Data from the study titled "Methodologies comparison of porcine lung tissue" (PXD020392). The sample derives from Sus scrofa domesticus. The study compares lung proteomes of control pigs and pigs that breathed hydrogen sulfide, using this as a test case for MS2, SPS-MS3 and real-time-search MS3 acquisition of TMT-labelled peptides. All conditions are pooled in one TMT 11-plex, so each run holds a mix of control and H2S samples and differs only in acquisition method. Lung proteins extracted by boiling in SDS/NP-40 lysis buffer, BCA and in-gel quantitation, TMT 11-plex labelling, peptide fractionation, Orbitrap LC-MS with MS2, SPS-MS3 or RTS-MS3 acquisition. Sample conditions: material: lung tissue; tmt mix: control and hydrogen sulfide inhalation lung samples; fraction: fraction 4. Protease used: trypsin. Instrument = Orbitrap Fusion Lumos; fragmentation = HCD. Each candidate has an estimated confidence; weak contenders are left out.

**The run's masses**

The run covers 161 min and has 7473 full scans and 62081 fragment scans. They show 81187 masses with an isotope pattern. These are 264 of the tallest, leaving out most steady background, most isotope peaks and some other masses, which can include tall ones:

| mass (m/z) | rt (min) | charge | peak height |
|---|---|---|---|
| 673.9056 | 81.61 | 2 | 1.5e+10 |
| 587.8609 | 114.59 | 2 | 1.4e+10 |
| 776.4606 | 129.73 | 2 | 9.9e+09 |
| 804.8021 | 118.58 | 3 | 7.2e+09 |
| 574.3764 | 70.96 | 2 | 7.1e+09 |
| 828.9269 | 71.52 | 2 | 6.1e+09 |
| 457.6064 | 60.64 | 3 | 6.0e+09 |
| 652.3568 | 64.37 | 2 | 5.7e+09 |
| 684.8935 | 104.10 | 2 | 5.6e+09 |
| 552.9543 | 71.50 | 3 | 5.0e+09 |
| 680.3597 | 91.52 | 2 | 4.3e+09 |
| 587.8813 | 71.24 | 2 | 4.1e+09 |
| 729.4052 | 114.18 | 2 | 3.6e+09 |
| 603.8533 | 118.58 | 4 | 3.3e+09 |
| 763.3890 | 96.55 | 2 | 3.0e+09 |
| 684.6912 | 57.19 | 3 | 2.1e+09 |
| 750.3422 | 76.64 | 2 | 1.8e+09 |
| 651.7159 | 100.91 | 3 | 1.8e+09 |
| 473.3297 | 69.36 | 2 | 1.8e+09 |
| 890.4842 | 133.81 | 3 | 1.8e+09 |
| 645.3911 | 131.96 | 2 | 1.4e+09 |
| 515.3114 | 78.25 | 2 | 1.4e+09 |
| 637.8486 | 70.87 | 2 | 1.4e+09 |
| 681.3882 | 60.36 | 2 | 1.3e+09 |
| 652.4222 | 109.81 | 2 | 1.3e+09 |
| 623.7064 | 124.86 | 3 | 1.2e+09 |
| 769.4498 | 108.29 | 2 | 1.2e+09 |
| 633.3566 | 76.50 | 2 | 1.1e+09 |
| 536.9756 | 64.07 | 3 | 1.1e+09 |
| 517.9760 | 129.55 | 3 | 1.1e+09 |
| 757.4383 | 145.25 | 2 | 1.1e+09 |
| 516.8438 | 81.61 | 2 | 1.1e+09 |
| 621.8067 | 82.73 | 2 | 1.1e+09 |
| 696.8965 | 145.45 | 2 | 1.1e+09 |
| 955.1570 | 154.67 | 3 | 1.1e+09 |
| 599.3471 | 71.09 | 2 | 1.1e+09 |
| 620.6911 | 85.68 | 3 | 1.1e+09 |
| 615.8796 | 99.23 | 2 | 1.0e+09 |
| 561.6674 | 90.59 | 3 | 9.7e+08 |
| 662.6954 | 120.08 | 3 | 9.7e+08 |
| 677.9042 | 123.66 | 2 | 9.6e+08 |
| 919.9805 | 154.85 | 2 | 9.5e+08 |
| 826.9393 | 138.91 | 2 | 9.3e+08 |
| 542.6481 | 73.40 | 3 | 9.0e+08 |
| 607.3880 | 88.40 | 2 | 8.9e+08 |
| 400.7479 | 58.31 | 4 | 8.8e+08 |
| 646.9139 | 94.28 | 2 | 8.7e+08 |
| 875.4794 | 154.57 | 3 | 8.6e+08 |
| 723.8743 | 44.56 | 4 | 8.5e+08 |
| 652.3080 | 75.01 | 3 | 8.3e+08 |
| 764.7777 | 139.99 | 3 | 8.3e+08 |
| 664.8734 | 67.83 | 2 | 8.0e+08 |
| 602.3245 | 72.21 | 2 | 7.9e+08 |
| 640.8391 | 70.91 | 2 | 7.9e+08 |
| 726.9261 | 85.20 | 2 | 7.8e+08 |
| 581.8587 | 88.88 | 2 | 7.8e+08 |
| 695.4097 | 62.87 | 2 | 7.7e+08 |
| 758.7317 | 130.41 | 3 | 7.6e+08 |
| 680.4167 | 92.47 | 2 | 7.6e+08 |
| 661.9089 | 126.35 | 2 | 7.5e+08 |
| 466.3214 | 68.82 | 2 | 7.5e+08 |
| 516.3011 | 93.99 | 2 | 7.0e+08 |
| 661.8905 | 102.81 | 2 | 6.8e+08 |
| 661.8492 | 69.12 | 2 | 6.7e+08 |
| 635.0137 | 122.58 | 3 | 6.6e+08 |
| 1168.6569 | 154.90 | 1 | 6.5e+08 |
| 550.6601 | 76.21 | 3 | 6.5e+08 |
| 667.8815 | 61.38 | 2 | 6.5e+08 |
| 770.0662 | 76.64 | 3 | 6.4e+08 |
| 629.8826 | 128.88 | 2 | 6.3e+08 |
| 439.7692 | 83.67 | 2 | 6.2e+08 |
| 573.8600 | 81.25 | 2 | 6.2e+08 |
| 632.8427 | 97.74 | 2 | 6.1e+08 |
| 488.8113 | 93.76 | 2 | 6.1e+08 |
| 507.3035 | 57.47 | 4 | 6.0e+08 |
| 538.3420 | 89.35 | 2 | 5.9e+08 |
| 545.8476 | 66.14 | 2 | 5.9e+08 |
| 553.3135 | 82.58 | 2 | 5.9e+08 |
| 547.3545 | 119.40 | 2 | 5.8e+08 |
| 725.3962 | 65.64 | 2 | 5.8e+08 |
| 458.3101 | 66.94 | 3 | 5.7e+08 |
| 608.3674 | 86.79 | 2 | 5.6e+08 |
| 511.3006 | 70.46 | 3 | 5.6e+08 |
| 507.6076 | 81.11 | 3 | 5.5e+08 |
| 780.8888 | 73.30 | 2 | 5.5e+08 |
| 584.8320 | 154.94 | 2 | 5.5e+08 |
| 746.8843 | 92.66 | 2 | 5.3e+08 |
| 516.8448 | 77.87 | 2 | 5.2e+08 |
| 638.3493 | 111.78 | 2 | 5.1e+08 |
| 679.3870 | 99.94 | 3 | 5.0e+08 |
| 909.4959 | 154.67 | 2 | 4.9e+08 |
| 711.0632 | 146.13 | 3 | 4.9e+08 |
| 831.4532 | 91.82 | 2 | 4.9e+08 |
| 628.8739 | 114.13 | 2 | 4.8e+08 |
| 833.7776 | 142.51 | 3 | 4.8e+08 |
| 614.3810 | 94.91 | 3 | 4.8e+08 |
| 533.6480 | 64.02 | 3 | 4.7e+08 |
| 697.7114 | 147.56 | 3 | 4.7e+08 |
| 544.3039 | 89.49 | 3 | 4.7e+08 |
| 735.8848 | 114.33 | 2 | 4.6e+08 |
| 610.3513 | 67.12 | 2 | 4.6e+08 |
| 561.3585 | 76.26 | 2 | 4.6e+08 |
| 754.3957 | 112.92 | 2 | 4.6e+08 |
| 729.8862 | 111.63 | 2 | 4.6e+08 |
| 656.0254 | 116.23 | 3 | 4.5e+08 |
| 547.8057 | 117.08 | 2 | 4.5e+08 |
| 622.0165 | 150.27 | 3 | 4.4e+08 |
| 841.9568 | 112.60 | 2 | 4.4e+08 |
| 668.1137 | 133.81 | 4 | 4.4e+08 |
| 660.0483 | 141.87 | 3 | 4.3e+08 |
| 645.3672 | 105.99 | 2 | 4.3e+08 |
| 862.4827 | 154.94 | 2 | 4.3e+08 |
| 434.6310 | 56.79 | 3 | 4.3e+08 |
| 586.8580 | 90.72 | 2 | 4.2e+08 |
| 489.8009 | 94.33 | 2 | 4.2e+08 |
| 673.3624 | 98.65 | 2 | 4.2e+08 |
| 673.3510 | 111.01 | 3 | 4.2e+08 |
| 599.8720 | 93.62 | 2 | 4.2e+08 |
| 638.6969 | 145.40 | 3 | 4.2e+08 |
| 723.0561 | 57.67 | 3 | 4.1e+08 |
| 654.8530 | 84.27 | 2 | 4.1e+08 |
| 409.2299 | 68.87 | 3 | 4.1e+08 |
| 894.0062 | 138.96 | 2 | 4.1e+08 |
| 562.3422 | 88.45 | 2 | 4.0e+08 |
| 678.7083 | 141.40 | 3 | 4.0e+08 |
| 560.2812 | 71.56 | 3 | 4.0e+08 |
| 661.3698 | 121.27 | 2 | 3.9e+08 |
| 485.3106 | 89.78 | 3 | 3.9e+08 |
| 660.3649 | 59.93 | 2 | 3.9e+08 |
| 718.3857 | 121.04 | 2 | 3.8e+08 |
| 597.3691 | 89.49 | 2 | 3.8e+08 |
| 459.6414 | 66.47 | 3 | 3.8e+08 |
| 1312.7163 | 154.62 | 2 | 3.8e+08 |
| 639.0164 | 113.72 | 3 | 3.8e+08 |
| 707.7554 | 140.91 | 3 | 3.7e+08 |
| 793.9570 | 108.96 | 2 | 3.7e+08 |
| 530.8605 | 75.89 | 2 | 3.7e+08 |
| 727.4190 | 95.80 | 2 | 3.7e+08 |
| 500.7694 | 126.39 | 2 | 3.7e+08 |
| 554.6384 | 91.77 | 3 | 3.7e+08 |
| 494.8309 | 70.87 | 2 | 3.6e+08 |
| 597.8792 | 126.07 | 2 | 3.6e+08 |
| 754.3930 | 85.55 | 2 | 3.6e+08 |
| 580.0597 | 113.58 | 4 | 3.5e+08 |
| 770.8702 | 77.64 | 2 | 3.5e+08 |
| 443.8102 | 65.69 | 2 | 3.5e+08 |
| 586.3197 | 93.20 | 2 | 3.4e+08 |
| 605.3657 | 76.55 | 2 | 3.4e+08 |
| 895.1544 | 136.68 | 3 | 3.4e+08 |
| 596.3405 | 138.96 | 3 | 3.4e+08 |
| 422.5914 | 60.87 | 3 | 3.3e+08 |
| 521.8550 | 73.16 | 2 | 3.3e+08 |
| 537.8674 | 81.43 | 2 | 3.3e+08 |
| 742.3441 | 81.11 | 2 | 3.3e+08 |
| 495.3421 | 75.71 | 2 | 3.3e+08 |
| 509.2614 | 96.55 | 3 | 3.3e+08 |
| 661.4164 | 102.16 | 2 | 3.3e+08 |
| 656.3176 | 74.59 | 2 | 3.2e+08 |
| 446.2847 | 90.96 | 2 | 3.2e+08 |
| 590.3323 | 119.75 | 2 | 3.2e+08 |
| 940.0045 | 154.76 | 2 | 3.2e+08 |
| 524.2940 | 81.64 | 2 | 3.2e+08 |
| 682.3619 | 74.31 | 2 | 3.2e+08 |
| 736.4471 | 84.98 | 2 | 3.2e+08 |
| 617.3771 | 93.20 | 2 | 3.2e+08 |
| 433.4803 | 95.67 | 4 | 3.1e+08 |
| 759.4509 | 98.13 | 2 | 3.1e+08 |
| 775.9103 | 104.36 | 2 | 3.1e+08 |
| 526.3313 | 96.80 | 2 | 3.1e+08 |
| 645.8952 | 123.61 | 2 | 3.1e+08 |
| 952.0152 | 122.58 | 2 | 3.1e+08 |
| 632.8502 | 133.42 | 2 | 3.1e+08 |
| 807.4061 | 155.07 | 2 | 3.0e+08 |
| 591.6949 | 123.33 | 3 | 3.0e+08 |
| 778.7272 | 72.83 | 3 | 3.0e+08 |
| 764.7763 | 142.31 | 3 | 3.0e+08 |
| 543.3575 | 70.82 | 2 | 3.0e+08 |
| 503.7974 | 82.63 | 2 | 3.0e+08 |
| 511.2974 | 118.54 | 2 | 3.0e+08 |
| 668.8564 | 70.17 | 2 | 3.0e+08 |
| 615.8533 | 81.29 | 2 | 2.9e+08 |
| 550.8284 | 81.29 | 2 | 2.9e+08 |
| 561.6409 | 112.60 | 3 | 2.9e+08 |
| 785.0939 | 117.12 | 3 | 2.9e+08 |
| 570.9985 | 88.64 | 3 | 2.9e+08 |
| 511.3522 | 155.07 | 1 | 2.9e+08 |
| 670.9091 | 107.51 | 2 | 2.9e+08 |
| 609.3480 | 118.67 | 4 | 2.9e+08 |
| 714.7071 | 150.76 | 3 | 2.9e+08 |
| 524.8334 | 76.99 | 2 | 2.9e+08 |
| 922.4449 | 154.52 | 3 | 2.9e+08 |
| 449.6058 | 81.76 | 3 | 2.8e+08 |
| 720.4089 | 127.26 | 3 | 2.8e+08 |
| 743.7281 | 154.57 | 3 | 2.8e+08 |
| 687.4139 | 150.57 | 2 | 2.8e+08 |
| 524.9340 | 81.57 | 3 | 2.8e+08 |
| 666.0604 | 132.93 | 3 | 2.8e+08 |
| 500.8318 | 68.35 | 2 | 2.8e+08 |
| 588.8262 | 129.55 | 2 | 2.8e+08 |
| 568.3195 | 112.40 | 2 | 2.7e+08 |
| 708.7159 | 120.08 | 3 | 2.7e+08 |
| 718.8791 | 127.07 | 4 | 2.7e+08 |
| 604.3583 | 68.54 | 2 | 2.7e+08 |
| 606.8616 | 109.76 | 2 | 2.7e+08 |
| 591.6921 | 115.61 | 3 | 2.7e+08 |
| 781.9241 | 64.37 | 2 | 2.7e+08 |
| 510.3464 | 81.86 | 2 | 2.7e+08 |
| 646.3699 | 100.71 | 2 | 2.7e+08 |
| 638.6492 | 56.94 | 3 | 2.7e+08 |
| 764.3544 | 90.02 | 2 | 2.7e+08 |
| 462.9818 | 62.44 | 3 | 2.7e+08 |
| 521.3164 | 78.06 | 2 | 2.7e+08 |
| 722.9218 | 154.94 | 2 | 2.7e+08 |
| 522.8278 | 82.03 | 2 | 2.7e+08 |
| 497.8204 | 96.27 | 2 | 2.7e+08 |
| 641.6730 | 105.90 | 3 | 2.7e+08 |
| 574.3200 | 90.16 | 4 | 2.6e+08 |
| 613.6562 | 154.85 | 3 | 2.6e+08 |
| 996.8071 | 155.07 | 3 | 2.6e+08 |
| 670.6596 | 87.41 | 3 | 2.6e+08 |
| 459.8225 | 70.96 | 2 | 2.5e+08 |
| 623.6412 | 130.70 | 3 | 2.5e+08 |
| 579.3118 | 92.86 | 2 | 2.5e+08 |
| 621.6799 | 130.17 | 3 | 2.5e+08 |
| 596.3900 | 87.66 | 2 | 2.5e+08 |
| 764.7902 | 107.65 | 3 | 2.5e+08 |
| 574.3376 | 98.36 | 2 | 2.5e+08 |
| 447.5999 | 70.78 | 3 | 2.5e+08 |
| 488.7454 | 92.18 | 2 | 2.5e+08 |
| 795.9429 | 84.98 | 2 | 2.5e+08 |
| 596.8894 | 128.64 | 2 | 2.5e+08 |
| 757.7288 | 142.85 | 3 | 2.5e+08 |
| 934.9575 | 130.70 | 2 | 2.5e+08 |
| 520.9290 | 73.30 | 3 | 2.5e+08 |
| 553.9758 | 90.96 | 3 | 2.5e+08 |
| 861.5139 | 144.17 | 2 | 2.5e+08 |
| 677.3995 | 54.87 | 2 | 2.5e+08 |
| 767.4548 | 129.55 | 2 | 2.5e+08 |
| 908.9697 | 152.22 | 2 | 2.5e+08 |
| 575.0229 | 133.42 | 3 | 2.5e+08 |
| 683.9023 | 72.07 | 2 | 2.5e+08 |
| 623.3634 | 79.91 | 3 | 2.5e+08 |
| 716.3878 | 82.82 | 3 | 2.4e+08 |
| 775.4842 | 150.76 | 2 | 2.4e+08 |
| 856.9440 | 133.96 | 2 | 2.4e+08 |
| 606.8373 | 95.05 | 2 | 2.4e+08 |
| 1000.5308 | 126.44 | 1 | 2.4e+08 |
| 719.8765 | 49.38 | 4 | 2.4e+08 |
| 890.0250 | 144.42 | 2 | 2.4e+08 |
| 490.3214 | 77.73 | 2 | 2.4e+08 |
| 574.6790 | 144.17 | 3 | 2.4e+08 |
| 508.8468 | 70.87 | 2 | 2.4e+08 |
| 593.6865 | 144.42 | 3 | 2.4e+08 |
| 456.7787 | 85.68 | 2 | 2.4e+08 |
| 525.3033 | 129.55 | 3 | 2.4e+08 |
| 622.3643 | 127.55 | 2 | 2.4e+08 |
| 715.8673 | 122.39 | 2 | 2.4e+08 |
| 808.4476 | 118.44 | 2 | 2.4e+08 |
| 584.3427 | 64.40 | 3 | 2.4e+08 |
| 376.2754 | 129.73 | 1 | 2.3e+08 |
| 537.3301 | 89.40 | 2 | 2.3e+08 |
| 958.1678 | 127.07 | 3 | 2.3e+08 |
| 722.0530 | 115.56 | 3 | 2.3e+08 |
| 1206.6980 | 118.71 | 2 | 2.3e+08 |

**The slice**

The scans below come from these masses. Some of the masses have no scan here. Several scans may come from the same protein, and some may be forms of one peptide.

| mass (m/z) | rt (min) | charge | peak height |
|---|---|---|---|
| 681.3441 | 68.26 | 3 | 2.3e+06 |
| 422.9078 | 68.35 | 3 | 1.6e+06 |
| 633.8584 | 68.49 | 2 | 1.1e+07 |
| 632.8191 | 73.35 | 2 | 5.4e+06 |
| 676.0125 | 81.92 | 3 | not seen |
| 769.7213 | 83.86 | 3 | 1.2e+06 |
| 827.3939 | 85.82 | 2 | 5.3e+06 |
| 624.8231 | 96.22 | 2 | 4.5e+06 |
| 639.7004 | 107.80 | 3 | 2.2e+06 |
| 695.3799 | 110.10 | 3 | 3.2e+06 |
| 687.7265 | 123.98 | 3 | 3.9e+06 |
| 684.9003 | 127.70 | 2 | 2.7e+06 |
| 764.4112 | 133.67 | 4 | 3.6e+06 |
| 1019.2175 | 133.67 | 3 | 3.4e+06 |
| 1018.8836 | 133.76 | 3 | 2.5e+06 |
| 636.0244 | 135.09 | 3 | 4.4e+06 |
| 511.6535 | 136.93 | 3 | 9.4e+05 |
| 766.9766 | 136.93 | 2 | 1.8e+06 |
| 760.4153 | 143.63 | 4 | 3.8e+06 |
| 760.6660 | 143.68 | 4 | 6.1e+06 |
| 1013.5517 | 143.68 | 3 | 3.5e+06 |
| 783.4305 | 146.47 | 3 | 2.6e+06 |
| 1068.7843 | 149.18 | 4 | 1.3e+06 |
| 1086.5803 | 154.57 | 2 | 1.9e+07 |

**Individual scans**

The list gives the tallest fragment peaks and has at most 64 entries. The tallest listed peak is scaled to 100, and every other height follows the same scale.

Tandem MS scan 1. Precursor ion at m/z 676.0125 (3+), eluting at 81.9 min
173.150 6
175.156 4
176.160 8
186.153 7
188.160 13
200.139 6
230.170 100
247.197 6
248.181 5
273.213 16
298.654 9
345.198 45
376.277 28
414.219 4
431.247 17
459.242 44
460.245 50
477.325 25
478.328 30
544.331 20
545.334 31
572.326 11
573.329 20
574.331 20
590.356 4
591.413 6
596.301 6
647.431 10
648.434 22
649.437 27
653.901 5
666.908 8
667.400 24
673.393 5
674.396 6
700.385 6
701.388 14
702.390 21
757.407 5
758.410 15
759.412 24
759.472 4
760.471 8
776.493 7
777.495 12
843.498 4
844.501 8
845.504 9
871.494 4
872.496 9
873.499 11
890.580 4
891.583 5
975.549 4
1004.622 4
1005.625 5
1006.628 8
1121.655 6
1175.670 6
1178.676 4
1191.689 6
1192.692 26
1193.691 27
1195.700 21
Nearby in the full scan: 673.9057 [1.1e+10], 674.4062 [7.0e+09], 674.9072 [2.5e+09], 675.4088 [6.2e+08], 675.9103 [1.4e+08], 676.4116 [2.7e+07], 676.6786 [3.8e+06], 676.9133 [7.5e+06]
Assignments:
230.170,intact tag
298.654,b3++
596.301,b3
Candidates:
1) [TMT6plex]-NHDVVEQPMALESTAR (prob. 0.35)
2) [TMT6plex]-ETNC[Carbamidomethyl]ESDRERGSK[TMT6plex] (prob. 0.05)

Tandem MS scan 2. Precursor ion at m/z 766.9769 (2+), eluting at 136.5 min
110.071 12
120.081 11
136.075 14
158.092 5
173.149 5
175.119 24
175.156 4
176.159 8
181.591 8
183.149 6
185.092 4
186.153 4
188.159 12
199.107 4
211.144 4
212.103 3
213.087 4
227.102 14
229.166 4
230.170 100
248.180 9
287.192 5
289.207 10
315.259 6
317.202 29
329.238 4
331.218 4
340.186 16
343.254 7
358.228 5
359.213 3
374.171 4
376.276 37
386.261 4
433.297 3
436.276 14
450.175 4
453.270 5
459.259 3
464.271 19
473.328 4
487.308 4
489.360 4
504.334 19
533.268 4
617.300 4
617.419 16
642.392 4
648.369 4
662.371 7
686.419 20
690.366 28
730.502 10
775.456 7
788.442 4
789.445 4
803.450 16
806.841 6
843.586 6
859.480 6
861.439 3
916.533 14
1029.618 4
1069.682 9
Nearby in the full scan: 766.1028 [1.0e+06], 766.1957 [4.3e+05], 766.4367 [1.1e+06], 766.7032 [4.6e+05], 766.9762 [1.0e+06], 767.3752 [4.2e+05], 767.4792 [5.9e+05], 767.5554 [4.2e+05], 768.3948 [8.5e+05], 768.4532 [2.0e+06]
Assignments:
120.081,Imm-F
230.170,intact tag
289.207,a1
317.202,b1
340.186,int(PEI)
374.171,int(FPE)
376.276,y1
436.276,a2
453.270,int(PEII)
464.271,b2
487.308,y2-NH3
504.334,y2
617.419,y3
662.371,a4
690.366,b4
730.502,y4
775.456,a5
803.450,b5
843.586,y5
916.533,b6
1029.618,b7
1069.682,y7
Candidates:
1) [TMT6plex]-SFPEIIIQK[TMT6plex] (prob. 0.99)

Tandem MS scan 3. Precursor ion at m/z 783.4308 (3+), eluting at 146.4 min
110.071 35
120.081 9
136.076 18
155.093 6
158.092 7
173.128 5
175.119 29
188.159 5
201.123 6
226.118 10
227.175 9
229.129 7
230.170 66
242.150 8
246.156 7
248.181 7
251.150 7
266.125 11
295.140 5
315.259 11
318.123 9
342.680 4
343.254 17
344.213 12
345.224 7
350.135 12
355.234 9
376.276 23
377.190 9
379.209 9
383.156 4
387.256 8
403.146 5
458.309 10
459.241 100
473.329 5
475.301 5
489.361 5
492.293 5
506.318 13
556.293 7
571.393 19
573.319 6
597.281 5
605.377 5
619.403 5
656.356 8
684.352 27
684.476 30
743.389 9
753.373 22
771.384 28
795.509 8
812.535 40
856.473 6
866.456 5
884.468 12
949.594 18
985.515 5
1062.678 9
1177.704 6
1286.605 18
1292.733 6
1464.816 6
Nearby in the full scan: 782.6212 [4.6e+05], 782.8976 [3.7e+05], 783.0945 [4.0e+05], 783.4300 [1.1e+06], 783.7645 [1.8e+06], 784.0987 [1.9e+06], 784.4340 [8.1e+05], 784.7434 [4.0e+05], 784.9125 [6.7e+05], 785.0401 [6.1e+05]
Assignments:
110.071,Imm-H
158.092,y1-NH3
173.128,int(SI-CO)
175.119,y1
201.123,int(SI)
226.118,int(PQ)
227.175,int(LL)
229.129,y2-NH3
230.170,intact tag
242.150,int(QL)
246.156,y2
251.150,int(LH)
266.125,int(HQ)
344.213,b1
345.224,y3
355.234,int(QLL)
379.209,int(LHQ)
403.146,int(TADD)
458.309,y4
459.241,b2
475.301,y8++
492.293,int(LHQL)
556.293,b3
571.393,y5
656.356,a4
684.352,b4
684.476,y6
743.389,a5
753.373,b5-H2O
771.384,b5
795.509,y7-NH3
812.535,y7
856.473,a6
866.456,b6-H2O
884.468,b6
949.594,y8
985.515,b7
1062.678,y9
1177.704,y10
1286.605,b10
1292.733,y11
1464.816,y13
Candidates:
1) [TMT6plex]-NDPQSITADDLHQLLIVAR (prob. 0.99)

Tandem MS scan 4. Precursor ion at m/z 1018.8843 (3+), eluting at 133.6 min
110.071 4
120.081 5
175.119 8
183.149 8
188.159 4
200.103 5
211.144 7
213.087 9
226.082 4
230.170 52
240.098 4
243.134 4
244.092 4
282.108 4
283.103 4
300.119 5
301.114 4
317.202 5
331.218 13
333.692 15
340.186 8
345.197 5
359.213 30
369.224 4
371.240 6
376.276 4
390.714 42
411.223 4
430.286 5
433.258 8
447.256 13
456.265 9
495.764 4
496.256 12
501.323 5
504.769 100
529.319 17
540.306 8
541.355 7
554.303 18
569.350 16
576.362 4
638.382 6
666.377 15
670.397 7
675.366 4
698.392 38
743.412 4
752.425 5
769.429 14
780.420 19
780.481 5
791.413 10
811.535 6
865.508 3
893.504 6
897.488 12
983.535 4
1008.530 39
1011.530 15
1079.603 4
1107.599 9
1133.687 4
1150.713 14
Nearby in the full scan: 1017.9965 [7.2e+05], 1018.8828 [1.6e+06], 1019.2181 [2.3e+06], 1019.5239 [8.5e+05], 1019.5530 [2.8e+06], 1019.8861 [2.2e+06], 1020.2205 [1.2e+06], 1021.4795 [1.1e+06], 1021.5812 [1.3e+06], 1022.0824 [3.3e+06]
Assignments:
120.081,Imm-F
175.119,y1
230.170,intact tag
282.108,int(PDS-H2O)
300.119,int(PDS)
331.218,a1
340.186,int(PLE)
359.213,b1
371.240,y3
411.223,int(PLEA)
456.265,b2
541.355,a3
569.350,b3
670.397,a4
698.392,b4
769.429,b5
811.535,y5-CH4SO
897.488,b6
983.535,a7
1011.530,b7
1150.713,y8-CH4SO
Candidates:
1) [TMT6plex]-EPLEAQNIPDSFGNVPLEM[Oxidation]K[TMT6plex]PVR (prob. 0.90)

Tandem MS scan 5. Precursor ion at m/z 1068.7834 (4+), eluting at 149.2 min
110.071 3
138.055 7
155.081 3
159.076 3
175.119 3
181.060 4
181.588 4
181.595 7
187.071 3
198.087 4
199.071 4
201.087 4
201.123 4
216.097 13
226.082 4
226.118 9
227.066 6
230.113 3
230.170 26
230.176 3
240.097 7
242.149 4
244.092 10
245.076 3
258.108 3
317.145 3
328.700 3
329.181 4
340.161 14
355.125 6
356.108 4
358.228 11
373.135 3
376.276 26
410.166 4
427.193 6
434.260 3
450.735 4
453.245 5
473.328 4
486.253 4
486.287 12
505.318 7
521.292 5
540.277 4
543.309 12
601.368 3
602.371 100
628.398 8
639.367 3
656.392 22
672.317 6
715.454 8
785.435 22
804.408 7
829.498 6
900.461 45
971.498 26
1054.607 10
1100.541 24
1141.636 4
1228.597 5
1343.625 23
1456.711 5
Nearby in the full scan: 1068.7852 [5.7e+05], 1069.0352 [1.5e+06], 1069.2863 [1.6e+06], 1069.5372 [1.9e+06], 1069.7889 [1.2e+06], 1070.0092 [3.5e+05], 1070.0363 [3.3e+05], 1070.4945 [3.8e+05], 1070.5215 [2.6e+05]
Assignments:
159.076,int(AS)
187.071,int(DA)
198.087,int(SQ-H2O)
201.087,int(AE)
201.123,int(LS)
216.097,int(SQ)
226.118,int(PQ)
227.066,int(ED-H2O)
230.113,int(QT)
230.170,intact tag
240.097,int(EQ-H2O)
242.149,int(QI)
244.092,int(QD)
245.076,int(ED)
258.108,int(EQ)
317.145,int(SQT)
329.181,int(SQI)
340.161,int(PQN)
355.125,int(EQD-H2O)
358.228,b1
373.135,int(EQD)
376.276,y1
427.193,int(SPQN)
453.245,int(PQNI)
486.287,b2
505.318,y2
543.309,b3
602.371,y3
628.398,a4
639.367,b4-NH3
656.392,b4
715.454,y4
785.435,b5
829.498,y5
900.461,b6
971.498,b7
1054.607,y7
1100.541,b8
1141.636,y8
1228.597,b9
1343.625,b10
1456.711,b11
Candidates:
1) [TMT6plex]-QQGLEDAEQDLLSDDASSVSQIQSQTQSPQNIPEK[TMT6plex] (prob. 0.99)

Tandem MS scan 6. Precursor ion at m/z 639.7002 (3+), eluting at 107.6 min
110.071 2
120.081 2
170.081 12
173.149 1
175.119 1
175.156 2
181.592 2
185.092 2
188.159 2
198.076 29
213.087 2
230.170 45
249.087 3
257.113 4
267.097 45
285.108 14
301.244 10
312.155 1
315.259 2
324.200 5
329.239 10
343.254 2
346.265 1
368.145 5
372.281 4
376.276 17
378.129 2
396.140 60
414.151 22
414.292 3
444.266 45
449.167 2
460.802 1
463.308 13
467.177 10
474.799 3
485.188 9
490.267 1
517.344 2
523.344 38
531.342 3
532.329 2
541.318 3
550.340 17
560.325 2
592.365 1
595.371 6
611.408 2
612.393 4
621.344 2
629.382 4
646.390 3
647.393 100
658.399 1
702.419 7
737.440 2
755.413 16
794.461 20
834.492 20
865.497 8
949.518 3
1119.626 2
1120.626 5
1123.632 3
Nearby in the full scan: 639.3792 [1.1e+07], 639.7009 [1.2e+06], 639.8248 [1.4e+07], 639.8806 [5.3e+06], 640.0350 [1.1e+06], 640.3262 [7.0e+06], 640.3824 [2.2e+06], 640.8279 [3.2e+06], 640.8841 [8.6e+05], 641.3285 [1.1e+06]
Assignments: nothing assigned
Candidates: unknown

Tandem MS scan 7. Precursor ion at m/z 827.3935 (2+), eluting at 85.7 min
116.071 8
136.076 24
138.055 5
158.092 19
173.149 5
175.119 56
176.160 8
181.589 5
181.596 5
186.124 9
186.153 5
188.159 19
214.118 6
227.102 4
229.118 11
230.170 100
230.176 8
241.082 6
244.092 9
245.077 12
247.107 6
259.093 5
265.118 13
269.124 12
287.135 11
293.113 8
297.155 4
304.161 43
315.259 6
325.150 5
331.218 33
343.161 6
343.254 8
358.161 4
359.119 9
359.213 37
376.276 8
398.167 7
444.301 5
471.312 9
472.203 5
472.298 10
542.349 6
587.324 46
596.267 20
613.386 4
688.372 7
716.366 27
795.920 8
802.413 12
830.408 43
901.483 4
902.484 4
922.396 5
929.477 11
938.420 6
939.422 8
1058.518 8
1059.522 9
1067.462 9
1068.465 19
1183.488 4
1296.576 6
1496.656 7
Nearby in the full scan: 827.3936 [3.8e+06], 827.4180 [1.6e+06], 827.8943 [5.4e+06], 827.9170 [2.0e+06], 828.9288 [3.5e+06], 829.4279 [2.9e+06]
Assignments:
136.076,Imm-Y
158.092,y1-NH3
175.119,y1
186.124,int(NV-CO)
214.118,int(NV)
229.118,int(LD)
230.170,intact tag
241.082,int(EE-H2O)
244.092,int(EN)
245.077,int(DE)
259.093,int(EE)
265.118,int(EY-CO)
287.135,y2-NH3
293.113,int(EY)
304.161,y2
325.150,int(ENV-H2O)
331.218,a1
343.161,int(ENV)
358.161,int(LDE)
359.119,int(DEN)
359.213,b1
444.301,a2
472.203,int(LDEN)
472.298,b2
587.324,b3
596.267,y4
688.372,a4
716.366,b4
802.413,a5
830.408,b5
901.483,a6
902.484,a6 13C
929.477,b6
938.420,y7
1058.518,b7
1059.522,b7 13C
1067.462,y8
Candidates:
1) [TMT6plex]-ELDENVEYEER (prob. 0.99)

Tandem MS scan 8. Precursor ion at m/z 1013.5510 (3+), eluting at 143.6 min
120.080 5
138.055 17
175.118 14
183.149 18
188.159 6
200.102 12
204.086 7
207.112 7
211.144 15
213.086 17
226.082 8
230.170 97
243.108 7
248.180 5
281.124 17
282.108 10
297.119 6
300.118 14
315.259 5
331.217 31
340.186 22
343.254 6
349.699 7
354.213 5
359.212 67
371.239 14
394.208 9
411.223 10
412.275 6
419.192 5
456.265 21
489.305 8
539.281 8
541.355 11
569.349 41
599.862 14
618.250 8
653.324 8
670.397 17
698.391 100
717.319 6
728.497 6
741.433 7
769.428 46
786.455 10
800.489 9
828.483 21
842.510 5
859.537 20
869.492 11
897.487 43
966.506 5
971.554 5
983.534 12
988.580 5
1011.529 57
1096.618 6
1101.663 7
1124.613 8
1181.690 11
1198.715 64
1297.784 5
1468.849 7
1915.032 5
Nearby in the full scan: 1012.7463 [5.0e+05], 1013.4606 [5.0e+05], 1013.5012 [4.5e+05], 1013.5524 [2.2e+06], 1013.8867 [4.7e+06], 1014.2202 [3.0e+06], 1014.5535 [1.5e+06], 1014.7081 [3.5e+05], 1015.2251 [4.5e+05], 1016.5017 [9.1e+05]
Compared with scan 4, the neutral mass is about 16.00 Da lighter. Recurring here: scan 4's b2, b3, b4, b5, b6, b7, y1 and y3.
Assignments:
120.080,Imm-F
175.118,y1
183.149,int(PL-CO)
200.102,int(AQ)
211.144,int(PL)
213.086,int(PD)
230.170,intact tag
243.108,int(QN)
282.108,int(PDS-H2O)
300.118,int(PDS)
331.217,a1
340.186,int(PLE)
354.213,y3-NH3
359.212,b1
371.239,y3
411.223,int(PLEA)
456.265,b2
489.305,int(MK[TMT6plex])
539.281,int(PLEAQ)
541.355,a3
569.349,b3
599.862,y8++
618.250,int(PDSFGN)
653.324,int(PLEAQN)
670.397,a4
698.391,b4
728.497,y4
741.433,a5
769.428,b5
828.483,int(PLEMK[TMT6plex])
842.510,y5-NH3
859.537,y5
869.492,a6
897.487,b6
971.554,y6-NH3
983.534,a7
988.580,y6
1011.529,b7
1096.618,a8
1101.663,y7
1124.613,b8
1181.690,y8-NH3
1198.715,y8
1297.784,y9
1468.849,y11
1915.032,y15
Candidates:
1) [TMT6plex]-EPLEAQNIPDSFGNVPLEMK[TMT6plex]PVR (prob. 0.99)

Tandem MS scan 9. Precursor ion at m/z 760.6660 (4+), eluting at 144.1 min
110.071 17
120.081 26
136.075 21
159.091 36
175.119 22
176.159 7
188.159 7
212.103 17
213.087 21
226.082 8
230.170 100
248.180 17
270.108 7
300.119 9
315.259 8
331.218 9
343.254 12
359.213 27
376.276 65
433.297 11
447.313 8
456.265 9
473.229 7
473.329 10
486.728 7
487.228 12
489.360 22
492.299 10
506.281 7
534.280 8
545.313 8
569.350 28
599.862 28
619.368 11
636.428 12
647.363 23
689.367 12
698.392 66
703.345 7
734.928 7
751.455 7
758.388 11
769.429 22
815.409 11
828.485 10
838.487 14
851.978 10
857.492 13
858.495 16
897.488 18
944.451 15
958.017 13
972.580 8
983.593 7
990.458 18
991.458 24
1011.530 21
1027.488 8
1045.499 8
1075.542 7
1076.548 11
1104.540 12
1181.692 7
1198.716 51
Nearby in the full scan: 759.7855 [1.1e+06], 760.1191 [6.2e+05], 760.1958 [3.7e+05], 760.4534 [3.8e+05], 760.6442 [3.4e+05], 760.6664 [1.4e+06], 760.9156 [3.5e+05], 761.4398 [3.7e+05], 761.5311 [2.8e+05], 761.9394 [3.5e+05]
Assignments:
120.081,Imm-F
175.119,y1
230.170,intact tag
300.119,int(PDS)
331.218,a1
359.213,b1
456.265,b2
569.350,b3
599.862,y8++
698.392,b4
734.928,y11++
769.429,b5
828.485,int(PLEMK[TMT6plex])
851.978,y13++
897.488,b6
958.017,y15++
1011.530,b7
1181.692,y8-NH3
1198.716,y8
Candidates:
1) [TMT6plex]-EPLEAQNIPDSFGNVPLEMK[TMT6plex]PVR selected as M+1 (prob. 0.99)

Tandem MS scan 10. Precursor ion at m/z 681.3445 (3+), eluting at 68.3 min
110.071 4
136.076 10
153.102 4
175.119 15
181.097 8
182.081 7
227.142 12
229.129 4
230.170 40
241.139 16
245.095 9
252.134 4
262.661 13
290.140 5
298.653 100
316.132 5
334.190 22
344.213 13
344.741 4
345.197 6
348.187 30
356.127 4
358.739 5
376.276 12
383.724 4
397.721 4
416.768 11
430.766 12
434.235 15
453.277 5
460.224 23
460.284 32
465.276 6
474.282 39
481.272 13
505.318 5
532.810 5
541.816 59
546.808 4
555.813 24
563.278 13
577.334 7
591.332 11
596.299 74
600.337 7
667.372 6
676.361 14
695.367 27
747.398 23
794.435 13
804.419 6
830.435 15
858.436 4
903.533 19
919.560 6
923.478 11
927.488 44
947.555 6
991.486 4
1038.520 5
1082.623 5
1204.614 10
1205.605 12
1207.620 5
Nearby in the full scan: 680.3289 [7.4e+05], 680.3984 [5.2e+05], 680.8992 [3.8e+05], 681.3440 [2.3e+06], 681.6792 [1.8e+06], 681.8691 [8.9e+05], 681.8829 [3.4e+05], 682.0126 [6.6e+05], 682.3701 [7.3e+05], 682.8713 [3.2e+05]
Assignments:
110.071,Imm-H
175.119,y1
229.129,y2-NH3
230.170,intact tag
241.139,b2++
245.095,int(PM[Oxidation])
290.140,b3-NH3++
298.653,b3++
316.132,int(PM[Oxidation]A)
344.213,b1
348.187,b4++
397.721,b5++
434.235,y4
453.277,a2
481.272,b2
563.278,y5
596.299,b3
667.372,a4
676.361,y6
695.367,b4
747.398,y7
794.435,b5
830.435,y8-CH4SO
923.478,b6
927.488,y9-CH4SO
991.486,y9
Candidates:
1) [TMT6plex]-NHDVVEQPM[Oxidation]ALESTAR (prob. 0.99)

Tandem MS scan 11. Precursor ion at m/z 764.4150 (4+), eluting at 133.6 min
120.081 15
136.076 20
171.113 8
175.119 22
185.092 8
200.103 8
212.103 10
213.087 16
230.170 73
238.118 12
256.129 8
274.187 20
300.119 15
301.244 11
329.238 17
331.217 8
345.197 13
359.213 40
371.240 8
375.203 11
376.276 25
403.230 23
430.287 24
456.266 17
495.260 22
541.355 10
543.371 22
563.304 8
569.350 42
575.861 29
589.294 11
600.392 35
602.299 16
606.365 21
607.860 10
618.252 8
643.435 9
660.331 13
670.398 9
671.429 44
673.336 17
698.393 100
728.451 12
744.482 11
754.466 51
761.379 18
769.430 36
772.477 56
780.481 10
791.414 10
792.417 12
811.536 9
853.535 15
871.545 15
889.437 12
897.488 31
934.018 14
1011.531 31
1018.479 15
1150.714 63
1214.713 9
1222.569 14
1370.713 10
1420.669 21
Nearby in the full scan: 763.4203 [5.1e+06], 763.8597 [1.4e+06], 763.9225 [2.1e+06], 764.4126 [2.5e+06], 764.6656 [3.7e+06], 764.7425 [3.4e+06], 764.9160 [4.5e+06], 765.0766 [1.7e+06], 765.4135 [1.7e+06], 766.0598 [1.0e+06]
The same neutral mass as scan 4, at another charge and at about the same time. The peaks in common include scan 4's b2, b3, b4, b5, b6, b7, y1 and y3.
Assignments:
120.081,Imm-F
175.119,y1
230.170,intact tag
274.187,y2
300.119,int(PDS)
331.217,a1
359.213,b1
371.240,y3
456.266,b2
541.355,a3
569.350,b3
575.861,y8-CH4SO++
607.860,y8++
618.252,int(PDSFGN)
670.398,a4
698.393,b4
769.430,b5
811.536,y5-CH4SO
897.488,b6
1011.531,b7
1150.714,y8-CH4SO
1214.713,y8
Candidates:
1) [TMT6plex]-EPLEAQNIPDSFGNVPLEM[Oxidation]K[TMT6plex]PVR (prob. 0.99)

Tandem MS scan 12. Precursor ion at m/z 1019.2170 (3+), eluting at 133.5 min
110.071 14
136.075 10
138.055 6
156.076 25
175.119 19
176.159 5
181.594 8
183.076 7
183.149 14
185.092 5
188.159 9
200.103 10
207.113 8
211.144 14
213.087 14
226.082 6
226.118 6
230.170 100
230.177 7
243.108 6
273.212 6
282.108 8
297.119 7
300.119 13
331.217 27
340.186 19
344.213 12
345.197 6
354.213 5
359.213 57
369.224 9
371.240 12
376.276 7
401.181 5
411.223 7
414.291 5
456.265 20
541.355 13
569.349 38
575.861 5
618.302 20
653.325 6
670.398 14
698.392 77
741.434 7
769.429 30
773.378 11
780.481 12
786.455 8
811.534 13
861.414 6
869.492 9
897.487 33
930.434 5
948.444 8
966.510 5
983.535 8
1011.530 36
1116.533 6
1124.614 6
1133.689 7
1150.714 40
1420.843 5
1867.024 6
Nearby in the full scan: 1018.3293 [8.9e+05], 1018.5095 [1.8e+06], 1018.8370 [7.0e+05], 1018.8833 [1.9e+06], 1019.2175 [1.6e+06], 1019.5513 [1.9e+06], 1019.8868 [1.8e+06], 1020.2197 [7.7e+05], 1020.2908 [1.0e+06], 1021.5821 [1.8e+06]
Assignments:
175.119,y1
230.170,intact tag
282.108,int(PDS-H2O)
300.119,int(PDS)
331.217,a1
340.186,int(PLE)
354.213,y3-NH3
359.213,b1
371.240,y3
411.223,int(PLEA)
456.265,b2
541.355,a3
569.349,b3
653.325,int(PLEAQN)
670.398,a4
698.392,b4
741.434,a5
769.429,b5
811.534,y5-CH4SO
869.492,a6
897.487,b6
983.535,a7
1011.530,b7
1124.614,b8
1150.714,y8-CH4SO
1420.843,y11-CH4SO
1867.024,y15-CH4SO
Candidates:
1) [TMT6plex]-EPLEAQNIPDSFGNVPLEM[Oxidation]K[TMT6plex]PVR selected as M+1 (prob. 0.60)
2) [TMT6plex]-EPLEAQNIPDSFGNVP[Oxidation]LEMK[TMT6plex]PVR selected as M+1 (prob. 0.15)
3) [TMT6plex]-EPLEAQNIP[Oxidation]DSFGNVPLEMK[TMT6plex]PVR selected as M+1 (prob. 0.15)

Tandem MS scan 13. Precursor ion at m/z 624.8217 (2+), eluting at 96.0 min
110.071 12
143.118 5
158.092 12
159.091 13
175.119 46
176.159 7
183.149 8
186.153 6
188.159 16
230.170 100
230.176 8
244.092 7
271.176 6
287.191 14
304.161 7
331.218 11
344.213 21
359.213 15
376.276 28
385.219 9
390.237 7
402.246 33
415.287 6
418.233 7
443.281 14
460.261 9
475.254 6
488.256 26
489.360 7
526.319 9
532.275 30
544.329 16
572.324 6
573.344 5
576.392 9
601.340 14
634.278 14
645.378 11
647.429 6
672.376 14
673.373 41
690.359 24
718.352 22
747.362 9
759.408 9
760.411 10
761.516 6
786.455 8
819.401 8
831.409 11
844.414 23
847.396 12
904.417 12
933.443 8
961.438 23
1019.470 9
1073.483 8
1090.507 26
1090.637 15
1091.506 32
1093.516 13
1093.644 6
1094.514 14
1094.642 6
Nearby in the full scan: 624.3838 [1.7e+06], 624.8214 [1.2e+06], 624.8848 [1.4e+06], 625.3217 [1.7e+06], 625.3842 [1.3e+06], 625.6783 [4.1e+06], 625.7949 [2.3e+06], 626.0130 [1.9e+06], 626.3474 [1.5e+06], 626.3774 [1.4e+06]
Assignments:
158.092,y1-NH3
159.091,Imm-W
175.119,y1
230.170,intact tag
244.092,int(EGG)
271.176,y2-NH3
287.191,b1
385.219,y4-NH3
390.237,a2
402.246,y4
418.233,b2
475.254,b3
532.275,b4
690.359,a5
718.352,b5
819.401,a6
831.409,y8
847.396,b6
904.417,b7
933.443,a8
961.438,b8
Candidates:
1) [TMT6plex]-GMGGWEGGIR (prob. 0.99)
Further peaks fit a co-eluting peptide: [TMT6plex]-NVTELNEPLSNEER (3+), giving y2 304.161, b2 443.281, b3 544.329, y5 634.278, b4 673.373, y6 747.362, b5 786.455, y7 844.414

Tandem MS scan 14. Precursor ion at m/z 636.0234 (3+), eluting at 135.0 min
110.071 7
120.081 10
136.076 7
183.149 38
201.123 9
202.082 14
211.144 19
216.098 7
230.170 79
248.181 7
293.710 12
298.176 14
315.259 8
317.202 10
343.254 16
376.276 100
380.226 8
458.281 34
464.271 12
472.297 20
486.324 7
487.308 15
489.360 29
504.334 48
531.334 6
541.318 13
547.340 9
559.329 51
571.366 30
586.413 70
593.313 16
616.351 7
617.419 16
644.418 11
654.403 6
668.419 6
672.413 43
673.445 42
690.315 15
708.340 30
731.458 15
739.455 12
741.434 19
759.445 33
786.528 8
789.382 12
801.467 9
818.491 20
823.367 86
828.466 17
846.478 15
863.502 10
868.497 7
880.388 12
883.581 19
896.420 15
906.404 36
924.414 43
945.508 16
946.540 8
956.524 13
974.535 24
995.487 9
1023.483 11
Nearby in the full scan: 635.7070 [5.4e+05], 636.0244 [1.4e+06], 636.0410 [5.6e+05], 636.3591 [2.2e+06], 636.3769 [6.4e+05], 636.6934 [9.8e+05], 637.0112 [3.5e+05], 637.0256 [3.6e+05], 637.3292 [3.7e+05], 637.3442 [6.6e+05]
Assignments:
120.081,Imm-F
230.170,intact tag
293.710,y3++
298.176,int(TVP)
317.202,b1
376.276,y1
464.271,b2
489.360,y2
586.413,y3
593.313,b3
673.445,y4
708.340,b4
786.528,y5
823.367,b5
883.581,y6
896.420,a6
906.404,b6-H2O
924.414,b6
995.487,a7
1023.483,b7
Candidates:
1) [TMT6plex]-SFEDDTVPLSPLK[TMT6plex] (prob. 0.99)

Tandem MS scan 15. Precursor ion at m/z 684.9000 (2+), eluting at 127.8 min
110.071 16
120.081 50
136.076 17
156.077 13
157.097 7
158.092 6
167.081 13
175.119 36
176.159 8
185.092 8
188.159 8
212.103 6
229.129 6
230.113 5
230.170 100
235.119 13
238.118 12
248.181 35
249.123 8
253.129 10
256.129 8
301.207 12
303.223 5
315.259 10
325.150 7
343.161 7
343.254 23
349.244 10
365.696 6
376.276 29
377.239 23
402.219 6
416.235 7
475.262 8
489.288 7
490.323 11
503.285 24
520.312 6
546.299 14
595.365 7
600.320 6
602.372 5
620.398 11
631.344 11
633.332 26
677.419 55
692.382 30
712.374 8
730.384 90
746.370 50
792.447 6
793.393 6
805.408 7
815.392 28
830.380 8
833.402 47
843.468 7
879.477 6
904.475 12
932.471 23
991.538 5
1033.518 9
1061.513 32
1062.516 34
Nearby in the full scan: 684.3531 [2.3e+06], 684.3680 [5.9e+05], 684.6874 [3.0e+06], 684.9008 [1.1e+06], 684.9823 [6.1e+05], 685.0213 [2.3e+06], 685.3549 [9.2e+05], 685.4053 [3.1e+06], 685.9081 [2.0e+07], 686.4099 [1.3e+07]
Assignments:
120.081,Imm-F
230.170,intact tag
349.244,a1
376.276,y1
377.239,b1
490.323,b2
620.398,y3
677.419,y4
692.382,b4
792.447,y5
879.477,y6
Candidates:
1) [TMT6plex]-FISN[Deamidated]GPFK[TMT6plex] (prob. 0.99)

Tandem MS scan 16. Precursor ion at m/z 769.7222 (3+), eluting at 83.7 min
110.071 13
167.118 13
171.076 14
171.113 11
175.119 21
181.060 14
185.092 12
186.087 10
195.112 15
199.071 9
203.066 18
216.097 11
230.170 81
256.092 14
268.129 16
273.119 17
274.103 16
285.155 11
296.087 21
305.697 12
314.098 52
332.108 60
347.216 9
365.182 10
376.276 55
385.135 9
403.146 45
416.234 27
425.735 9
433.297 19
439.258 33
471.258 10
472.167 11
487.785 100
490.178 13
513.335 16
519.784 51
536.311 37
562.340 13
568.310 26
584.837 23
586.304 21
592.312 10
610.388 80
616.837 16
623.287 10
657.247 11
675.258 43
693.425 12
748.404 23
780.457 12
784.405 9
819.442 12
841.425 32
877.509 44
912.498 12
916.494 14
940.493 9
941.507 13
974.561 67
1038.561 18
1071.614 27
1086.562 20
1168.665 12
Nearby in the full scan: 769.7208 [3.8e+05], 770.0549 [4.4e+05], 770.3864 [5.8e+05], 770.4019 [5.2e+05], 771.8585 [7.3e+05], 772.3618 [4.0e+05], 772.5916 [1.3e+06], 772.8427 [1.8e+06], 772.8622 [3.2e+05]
Assignments:
110.071,Imm-H
199.071,b2-H2O
230.170,intact tag
256.092,int(SDA-H2O)
273.119,int(SQG)
274.103,int(SDA)
285.155,int(QGV)
305.697,y3++
314.098,b3-H2O
332.108,b3
376.276,y1
385.135,b4-H2O
403.146,b4
439.258,y6-CH4SO++
471.258,y6++
472.167,b5-H2O
487.785,y7-CH4SO++
490.178,b5
513.335,y2
519.784,y7++
536.311,y8-CH4SO++
568.310,y8++
584.837,y9-CH4SO++
610.388,y3
616.837,y9++
623.287,int(PPPPSM[Oxidation])
657.247,b7-H2O
675.258,b7
693.425,y4-CH4SO
780.457,y5-CH4SO
877.509,y6-CH4SO
941.507,y6
974.561,y7-CH4SO
1038.561,y7
1071.614,y8-CH4SO
1168.665,y9-CH4SO
Candidates:
1) [Acetyl]-SSDASQGVVTTPPPPSM[Oxidation]PHK[TMT6plex] (prob. 0.99)

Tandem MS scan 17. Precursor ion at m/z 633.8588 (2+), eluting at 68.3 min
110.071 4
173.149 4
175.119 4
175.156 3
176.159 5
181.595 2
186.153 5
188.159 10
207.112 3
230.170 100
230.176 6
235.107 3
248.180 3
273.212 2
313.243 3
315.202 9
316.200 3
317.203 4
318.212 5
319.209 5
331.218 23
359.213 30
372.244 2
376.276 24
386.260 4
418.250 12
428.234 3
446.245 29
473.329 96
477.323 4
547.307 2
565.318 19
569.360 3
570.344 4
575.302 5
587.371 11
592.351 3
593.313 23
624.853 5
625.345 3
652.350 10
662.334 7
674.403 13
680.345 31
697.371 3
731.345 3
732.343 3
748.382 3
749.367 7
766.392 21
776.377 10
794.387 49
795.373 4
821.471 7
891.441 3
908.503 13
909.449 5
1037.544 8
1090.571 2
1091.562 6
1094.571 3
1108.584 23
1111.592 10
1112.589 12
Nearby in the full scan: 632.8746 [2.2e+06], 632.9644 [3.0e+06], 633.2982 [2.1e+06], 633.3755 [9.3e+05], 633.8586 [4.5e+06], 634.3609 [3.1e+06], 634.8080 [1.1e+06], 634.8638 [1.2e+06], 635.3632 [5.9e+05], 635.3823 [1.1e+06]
Assignments:
207.112,int(SF-CO)
230.170,intact tag
235.107,int(SF)
331.218,a1
359.213,b1
376.276,y1
418.250,a2
428.234,b2-H2O
446.245,b2
473.329,y2
565.318,a3
569.360,y3-H2O
570.344,y3-NH3
575.302,b3-H2O
587.371,y3
593.313,b3
624.853,prec-H2O++
625.345,prec-NH3++
652.350,a4
662.334,b4-H2O
674.403,y4
680.345,b4
766.392,a5
776.377,b5-H2O
794.387,b5
821.471,y5
891.441,b6
908.503,y6
Candidates:
1) [TMT6plex]-ESFSNPK[TMT6plex] (prob. 0.99)

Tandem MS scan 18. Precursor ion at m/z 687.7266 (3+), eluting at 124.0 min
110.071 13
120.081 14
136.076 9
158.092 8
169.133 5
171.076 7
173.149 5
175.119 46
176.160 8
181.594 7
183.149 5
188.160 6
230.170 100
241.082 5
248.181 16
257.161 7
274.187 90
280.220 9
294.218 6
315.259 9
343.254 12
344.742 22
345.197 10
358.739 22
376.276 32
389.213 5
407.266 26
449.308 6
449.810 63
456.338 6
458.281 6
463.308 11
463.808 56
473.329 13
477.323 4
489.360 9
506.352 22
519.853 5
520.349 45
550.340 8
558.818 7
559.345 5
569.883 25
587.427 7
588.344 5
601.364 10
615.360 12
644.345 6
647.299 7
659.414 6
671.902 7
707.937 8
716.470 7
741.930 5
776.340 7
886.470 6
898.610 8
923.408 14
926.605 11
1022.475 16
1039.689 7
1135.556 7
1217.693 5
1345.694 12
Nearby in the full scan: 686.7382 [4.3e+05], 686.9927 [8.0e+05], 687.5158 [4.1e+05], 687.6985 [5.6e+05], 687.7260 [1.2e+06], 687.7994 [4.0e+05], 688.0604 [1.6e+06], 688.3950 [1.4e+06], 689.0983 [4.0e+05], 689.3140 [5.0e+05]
Assignments:
120.081,Imm-F
158.092,y1-NH3
175.119,y1
230.170,intact tag
257.161,y2-NH3
274.187,y2
294.218,b1++
358.739,b2++
389.213,y3
407.266,b3++
463.808,b4++
520.349,b5++
569.883,b6++
587.427,b1
647.299,y5
707.937,b8++
716.470,b2
776.340,y6
898.610,a4
923.408,y7
926.605,b4
1022.475,y8
1039.689,b5
1135.556,y9
1345.694,y11
Candidates:
1) [TMT6plex]-K[TMT6plex]EPLIVFEEEDVR (prob. 0.99)

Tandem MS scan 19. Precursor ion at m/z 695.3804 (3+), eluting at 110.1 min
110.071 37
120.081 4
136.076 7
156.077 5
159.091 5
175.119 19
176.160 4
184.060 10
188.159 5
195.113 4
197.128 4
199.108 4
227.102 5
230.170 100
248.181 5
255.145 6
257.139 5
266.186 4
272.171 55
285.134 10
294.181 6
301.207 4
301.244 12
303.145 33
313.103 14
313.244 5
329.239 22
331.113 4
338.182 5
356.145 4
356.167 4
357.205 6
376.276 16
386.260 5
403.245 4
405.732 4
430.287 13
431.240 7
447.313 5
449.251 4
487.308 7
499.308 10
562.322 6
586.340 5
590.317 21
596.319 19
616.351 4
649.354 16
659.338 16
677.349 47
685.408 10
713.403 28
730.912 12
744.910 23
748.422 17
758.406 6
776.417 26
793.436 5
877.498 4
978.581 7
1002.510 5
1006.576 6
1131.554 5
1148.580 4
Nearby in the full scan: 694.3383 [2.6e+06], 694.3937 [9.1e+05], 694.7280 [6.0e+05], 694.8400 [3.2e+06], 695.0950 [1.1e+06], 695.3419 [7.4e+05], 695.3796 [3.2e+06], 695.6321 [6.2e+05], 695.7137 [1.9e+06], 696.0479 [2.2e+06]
Assignments:
110.071,Imm-H
120.081,Imm-F
230.170,intact tag
285.134,y2-H2O
294.181,int(PPV)
301.244,a1
303.145,y2
329.239,b1
356.145,int(PEE)
430.287,b2
431.240,int(PPVH)
562.322,a3
590.317,b3
596.319,y5
616.351,int(EEK[TMT6plex])
649.354,a4
659.338,b4-H2O
677.349,b4
713.403,int(PEEK[TMT6plex])
744.910,b9++
748.422,a5
758.406,b5-H2O
776.417,b5
793.436,b10++
1002.510,b7
1131.554,b8
Candidates:
1) [TMT6plex]-VTC[Carbamidomethyl]SVPEEK[TMT6plex]PPVHF (prob. 0.99)

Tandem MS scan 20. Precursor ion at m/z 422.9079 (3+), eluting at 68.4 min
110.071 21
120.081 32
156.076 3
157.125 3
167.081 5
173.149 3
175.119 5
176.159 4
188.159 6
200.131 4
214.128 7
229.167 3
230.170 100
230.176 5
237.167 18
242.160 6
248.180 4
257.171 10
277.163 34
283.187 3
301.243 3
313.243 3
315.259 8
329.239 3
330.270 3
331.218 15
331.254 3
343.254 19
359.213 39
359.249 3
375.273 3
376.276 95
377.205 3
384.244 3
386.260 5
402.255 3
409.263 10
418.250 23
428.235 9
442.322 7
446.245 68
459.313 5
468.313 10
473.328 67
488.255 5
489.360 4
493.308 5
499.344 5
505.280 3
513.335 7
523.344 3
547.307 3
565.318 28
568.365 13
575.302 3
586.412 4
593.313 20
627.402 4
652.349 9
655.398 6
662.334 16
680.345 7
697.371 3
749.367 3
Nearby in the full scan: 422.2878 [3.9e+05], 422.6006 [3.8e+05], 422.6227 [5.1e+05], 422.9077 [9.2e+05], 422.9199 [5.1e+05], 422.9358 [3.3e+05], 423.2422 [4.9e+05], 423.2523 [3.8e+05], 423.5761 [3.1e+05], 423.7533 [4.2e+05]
Same neutral mass as scan 17, at another charge and at about the same time. The peaks in common include that scan's b1, b2, b3, b4, y1 and y2.
Assignments:
120.081,Imm-F
230.170,intact tag
237.167,y2++
331.218,a1
359.213,b1
359.249,y1-NH3
376.276,y1
418.250,a2
428.235,b2-H2O
446.245,b2
473.328,y2
565.318,a3
575.302,b3-H2O
593.313,b3
652.349,a4
662.334,b4-H2O
680.345,b4
Candidates:
1) [TMT6plex]-ESFSNPK[TMT6plex] (prob. 0.99)

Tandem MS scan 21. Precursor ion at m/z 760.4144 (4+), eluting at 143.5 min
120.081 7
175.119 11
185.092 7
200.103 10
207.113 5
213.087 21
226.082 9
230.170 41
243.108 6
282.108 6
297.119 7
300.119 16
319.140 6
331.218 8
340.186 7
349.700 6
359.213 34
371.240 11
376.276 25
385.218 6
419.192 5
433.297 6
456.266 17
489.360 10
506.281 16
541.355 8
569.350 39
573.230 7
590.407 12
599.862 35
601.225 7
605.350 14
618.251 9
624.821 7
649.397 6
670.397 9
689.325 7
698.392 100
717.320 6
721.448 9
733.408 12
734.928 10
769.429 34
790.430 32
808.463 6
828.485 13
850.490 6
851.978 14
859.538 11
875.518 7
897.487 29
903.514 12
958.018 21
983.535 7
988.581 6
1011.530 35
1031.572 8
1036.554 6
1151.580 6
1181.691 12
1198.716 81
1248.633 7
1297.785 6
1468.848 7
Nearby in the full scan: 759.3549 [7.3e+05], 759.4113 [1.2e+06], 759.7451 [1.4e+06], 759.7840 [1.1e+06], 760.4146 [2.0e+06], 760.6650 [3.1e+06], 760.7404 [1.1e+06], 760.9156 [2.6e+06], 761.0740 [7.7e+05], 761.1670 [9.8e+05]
Same neutral mass as scan 8, at another charge and at about the same time. The peaks in common include that scan's y1, y3, y5, y6, y8, y8++, y9 and y11.
Assignments:
120.081,Imm-F
175.119,y1
185.092,int(PD-CO)
200.103,int(AQ)
213.087,int(PD)
230.170,intact tag
243.108,int(QN)
282.108,int(PDS-H2O)
300.119,int(PDS)
319.140,int(FGN)
331.218,a1
340.186,int(PLE)
359.213,b1
371.240,y3
456.266,b2
541.355,a3
569.350,b3
599.862,y8++
618.251,int(PDSFGN)
649.397,y9++
670.397,a4
698.392,b4
734.928,y11++
769.429,b5
808.463,y12++
828.485,int(PLEMK[TMT6plex])
851.978,y13++
859.538,y5
897.487,b6
958.018,y15++
983.535,a7
988.581,y6
1011.530,b7
1181.691,y8-NH3
1198.716,y8
1297.785,y9
1468.848,y11
Candidates:
1) [TMT6plex]-EPLEAQNIPDSFGNVPLEMK[TMT6plex]PVR (prob. 0.99)

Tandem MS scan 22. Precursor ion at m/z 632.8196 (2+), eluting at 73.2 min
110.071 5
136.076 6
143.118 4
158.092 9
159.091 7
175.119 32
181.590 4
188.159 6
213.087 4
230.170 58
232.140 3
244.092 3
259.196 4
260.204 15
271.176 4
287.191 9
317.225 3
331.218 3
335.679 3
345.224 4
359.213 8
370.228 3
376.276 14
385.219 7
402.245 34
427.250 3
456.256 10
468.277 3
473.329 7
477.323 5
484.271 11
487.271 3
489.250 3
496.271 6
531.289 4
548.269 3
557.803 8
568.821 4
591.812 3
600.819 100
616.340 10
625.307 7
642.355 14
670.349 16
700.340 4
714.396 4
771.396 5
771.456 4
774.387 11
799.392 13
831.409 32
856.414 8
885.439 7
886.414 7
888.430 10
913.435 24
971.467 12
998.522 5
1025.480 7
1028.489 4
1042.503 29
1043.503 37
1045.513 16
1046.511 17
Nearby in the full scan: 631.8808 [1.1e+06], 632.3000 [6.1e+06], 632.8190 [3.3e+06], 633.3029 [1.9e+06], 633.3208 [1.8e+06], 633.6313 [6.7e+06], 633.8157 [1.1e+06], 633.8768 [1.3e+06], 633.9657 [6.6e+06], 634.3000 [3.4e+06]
Relative to scan 13, the neutral mass is about 16.00 Da heavier. Shared peaks include that scan's b1, y1, y4 and y8. Moved by the same mass: that scan's b4 to 548.269.
Assignments:
158.092,y1-NH3
159.091,Imm-W
175.119,y1
230.170,intact tag
244.092,int(EGG)
259.196,a1
271.176,y2-NH3
287.191,b1
345.224,y3
370.228,b2-CH4SO
385.219,y4-NH3
402.245,y4
427.250,b3-CH4SO
484.271,b4-CH4SO
531.289,y5
548.269,b4
600.819,prec-CH4SO++
670.349,b5-CH4SO
700.340,y6-NH3
774.387,y7
799.392,b6-CH4SO
831.409,y8
856.414,b7-CH4SO
913.435,b8-CH4SO
Candidates:
1) [TMT6plex]-GM[Oxidation]GGWEGGIR (prob. 0.99)

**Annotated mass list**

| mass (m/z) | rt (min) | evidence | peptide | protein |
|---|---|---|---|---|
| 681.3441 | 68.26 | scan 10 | [TMT6plex]-NHDVVEQPM[Oxidation]ALESTAR | Arylsulfatase D (A0A8D1KZ70) |
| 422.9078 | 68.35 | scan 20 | [TMT6plex]-ESFSNPK[TMT6plex] | PECAM1 |
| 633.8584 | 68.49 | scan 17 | [TMT6plex]-ESFSNPK[TMT6plex] | PECAM1 |
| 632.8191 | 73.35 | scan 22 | [TMT6plex]-GM[Oxidation]GGWEGGIR | Arylsulfatase D (A0A8D1KZ70) |
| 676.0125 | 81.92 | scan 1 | [TMT6plex]-NHDVVEQPMALESTAR (only a guess) | Arylsulfatase D (A0A8D1KZ70), if the peptide is right |
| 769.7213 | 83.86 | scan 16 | [Acetyl]-SSDASQGVVTTPPPPSM[Oxidation]PHK[TMT6plex] | ADD3 |
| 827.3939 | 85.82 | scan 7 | [TMT6plex]-ELDENVEYEER | RBBP5 |
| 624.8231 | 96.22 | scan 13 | [TMT6plex]-GMGGWEGGIR | Arylsulfatase D (A0A8D1KZ70) |
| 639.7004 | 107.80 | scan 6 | unknown | - |
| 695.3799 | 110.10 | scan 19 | [TMT6plex]-VTC[Carbamidomethyl]SVPEEK[TMT6plex]PPVHF | PECAM1 |
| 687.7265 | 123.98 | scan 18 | [TMT6plex]-K[TMT6plex]EPLIVFEEEDVR | CDH11 |
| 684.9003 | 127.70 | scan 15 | [TMT6plex]-FISN[Deamidated]GPFK[TMT6plex] | CDH11 |
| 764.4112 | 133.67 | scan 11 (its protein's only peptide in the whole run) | [TMT6plex]-EPLEAQNIPDSFGNVPLEM[Oxidation]K[TMT6plex]PVR | LXN (rests on one peptide) |
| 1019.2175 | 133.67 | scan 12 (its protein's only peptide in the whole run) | [TMT6plex]-EPLEAQNIPDSFGNVPLEM[Oxidation]K[TMT6plex]PVR selected as M+1 (site uncertain) | LXN (rests on one peptide) |
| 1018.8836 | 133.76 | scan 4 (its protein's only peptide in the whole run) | [TMT6plex]-EPLEAQNIPDSFGNVPLEM[Oxidation]K[TMT6plex]PVR | LXN (rests on one peptide) |
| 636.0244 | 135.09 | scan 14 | [TMT6plex]-SFEDDTVPLSPLK[TMT6plex] | ADD3 |
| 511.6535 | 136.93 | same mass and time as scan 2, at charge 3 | [TMT6plex]-SFPEIIIQK[TMT6plex] | PECAM1 |
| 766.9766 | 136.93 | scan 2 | [TMT6plex]-SFPEIIIQK[TMT6plex] | PECAM1 |
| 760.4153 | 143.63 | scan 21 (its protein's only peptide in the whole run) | [TMT6plex]-EPLEAQNIPDSFGNVPLEMK[TMT6plex]PVR | LXN (rests on one peptide) |
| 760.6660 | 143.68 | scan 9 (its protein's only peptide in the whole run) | [TMT6plex]-EPLEAQNIPDSFGNVPLEMK[TMT6plex]PVR selected as M+1 | LXN (rests on one peptide) |
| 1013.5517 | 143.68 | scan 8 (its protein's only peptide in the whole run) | [TMT6plex]-EPLEAQNIPDSFGNVPLEMK[TMT6plex]PVR | LXN (rests on one peptide) |
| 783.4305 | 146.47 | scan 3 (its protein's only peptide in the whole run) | [TMT6plex]-NDPQSITADDLHQLLIVAR | MCMBP (rests on one peptide) |
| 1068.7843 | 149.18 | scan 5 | [TMT6plex]-QQGLEDAEQDLLSDDASSVSQIQSQTQSPQNIPEK[TMT6plex] | ADD3 |
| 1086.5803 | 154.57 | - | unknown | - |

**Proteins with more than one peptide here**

- Scans 2, 17, 19 and 20: 3 peptides of Platelet endothelial cell adhesion molecule (PECAM1, Q95242). These scans cover residues 150-163, 231-237 and 266-274 of its 740 residues.
- Scans 5, 14 and 16: 3 peptides of Adducin 3 (ADD3, A0A8D1HCF3). These scans cover residues 2-21, 414-426 and 573-607 of its 706 residues.
- Scans 10, 13 and 22: 2 peptides of Arylsulfatase D (LOC100624032, A0A8D1KZ70). These scans cover residues 265-280 and 386-395 of its 598 residues. Scan 1 may belong here too.
- Scans 15 and 18: 2 peptides of Cadherin 11 (CDH11, A0A8D1BCQ2). These scans cover residues 358-365 and 645-657 of its 796 residues.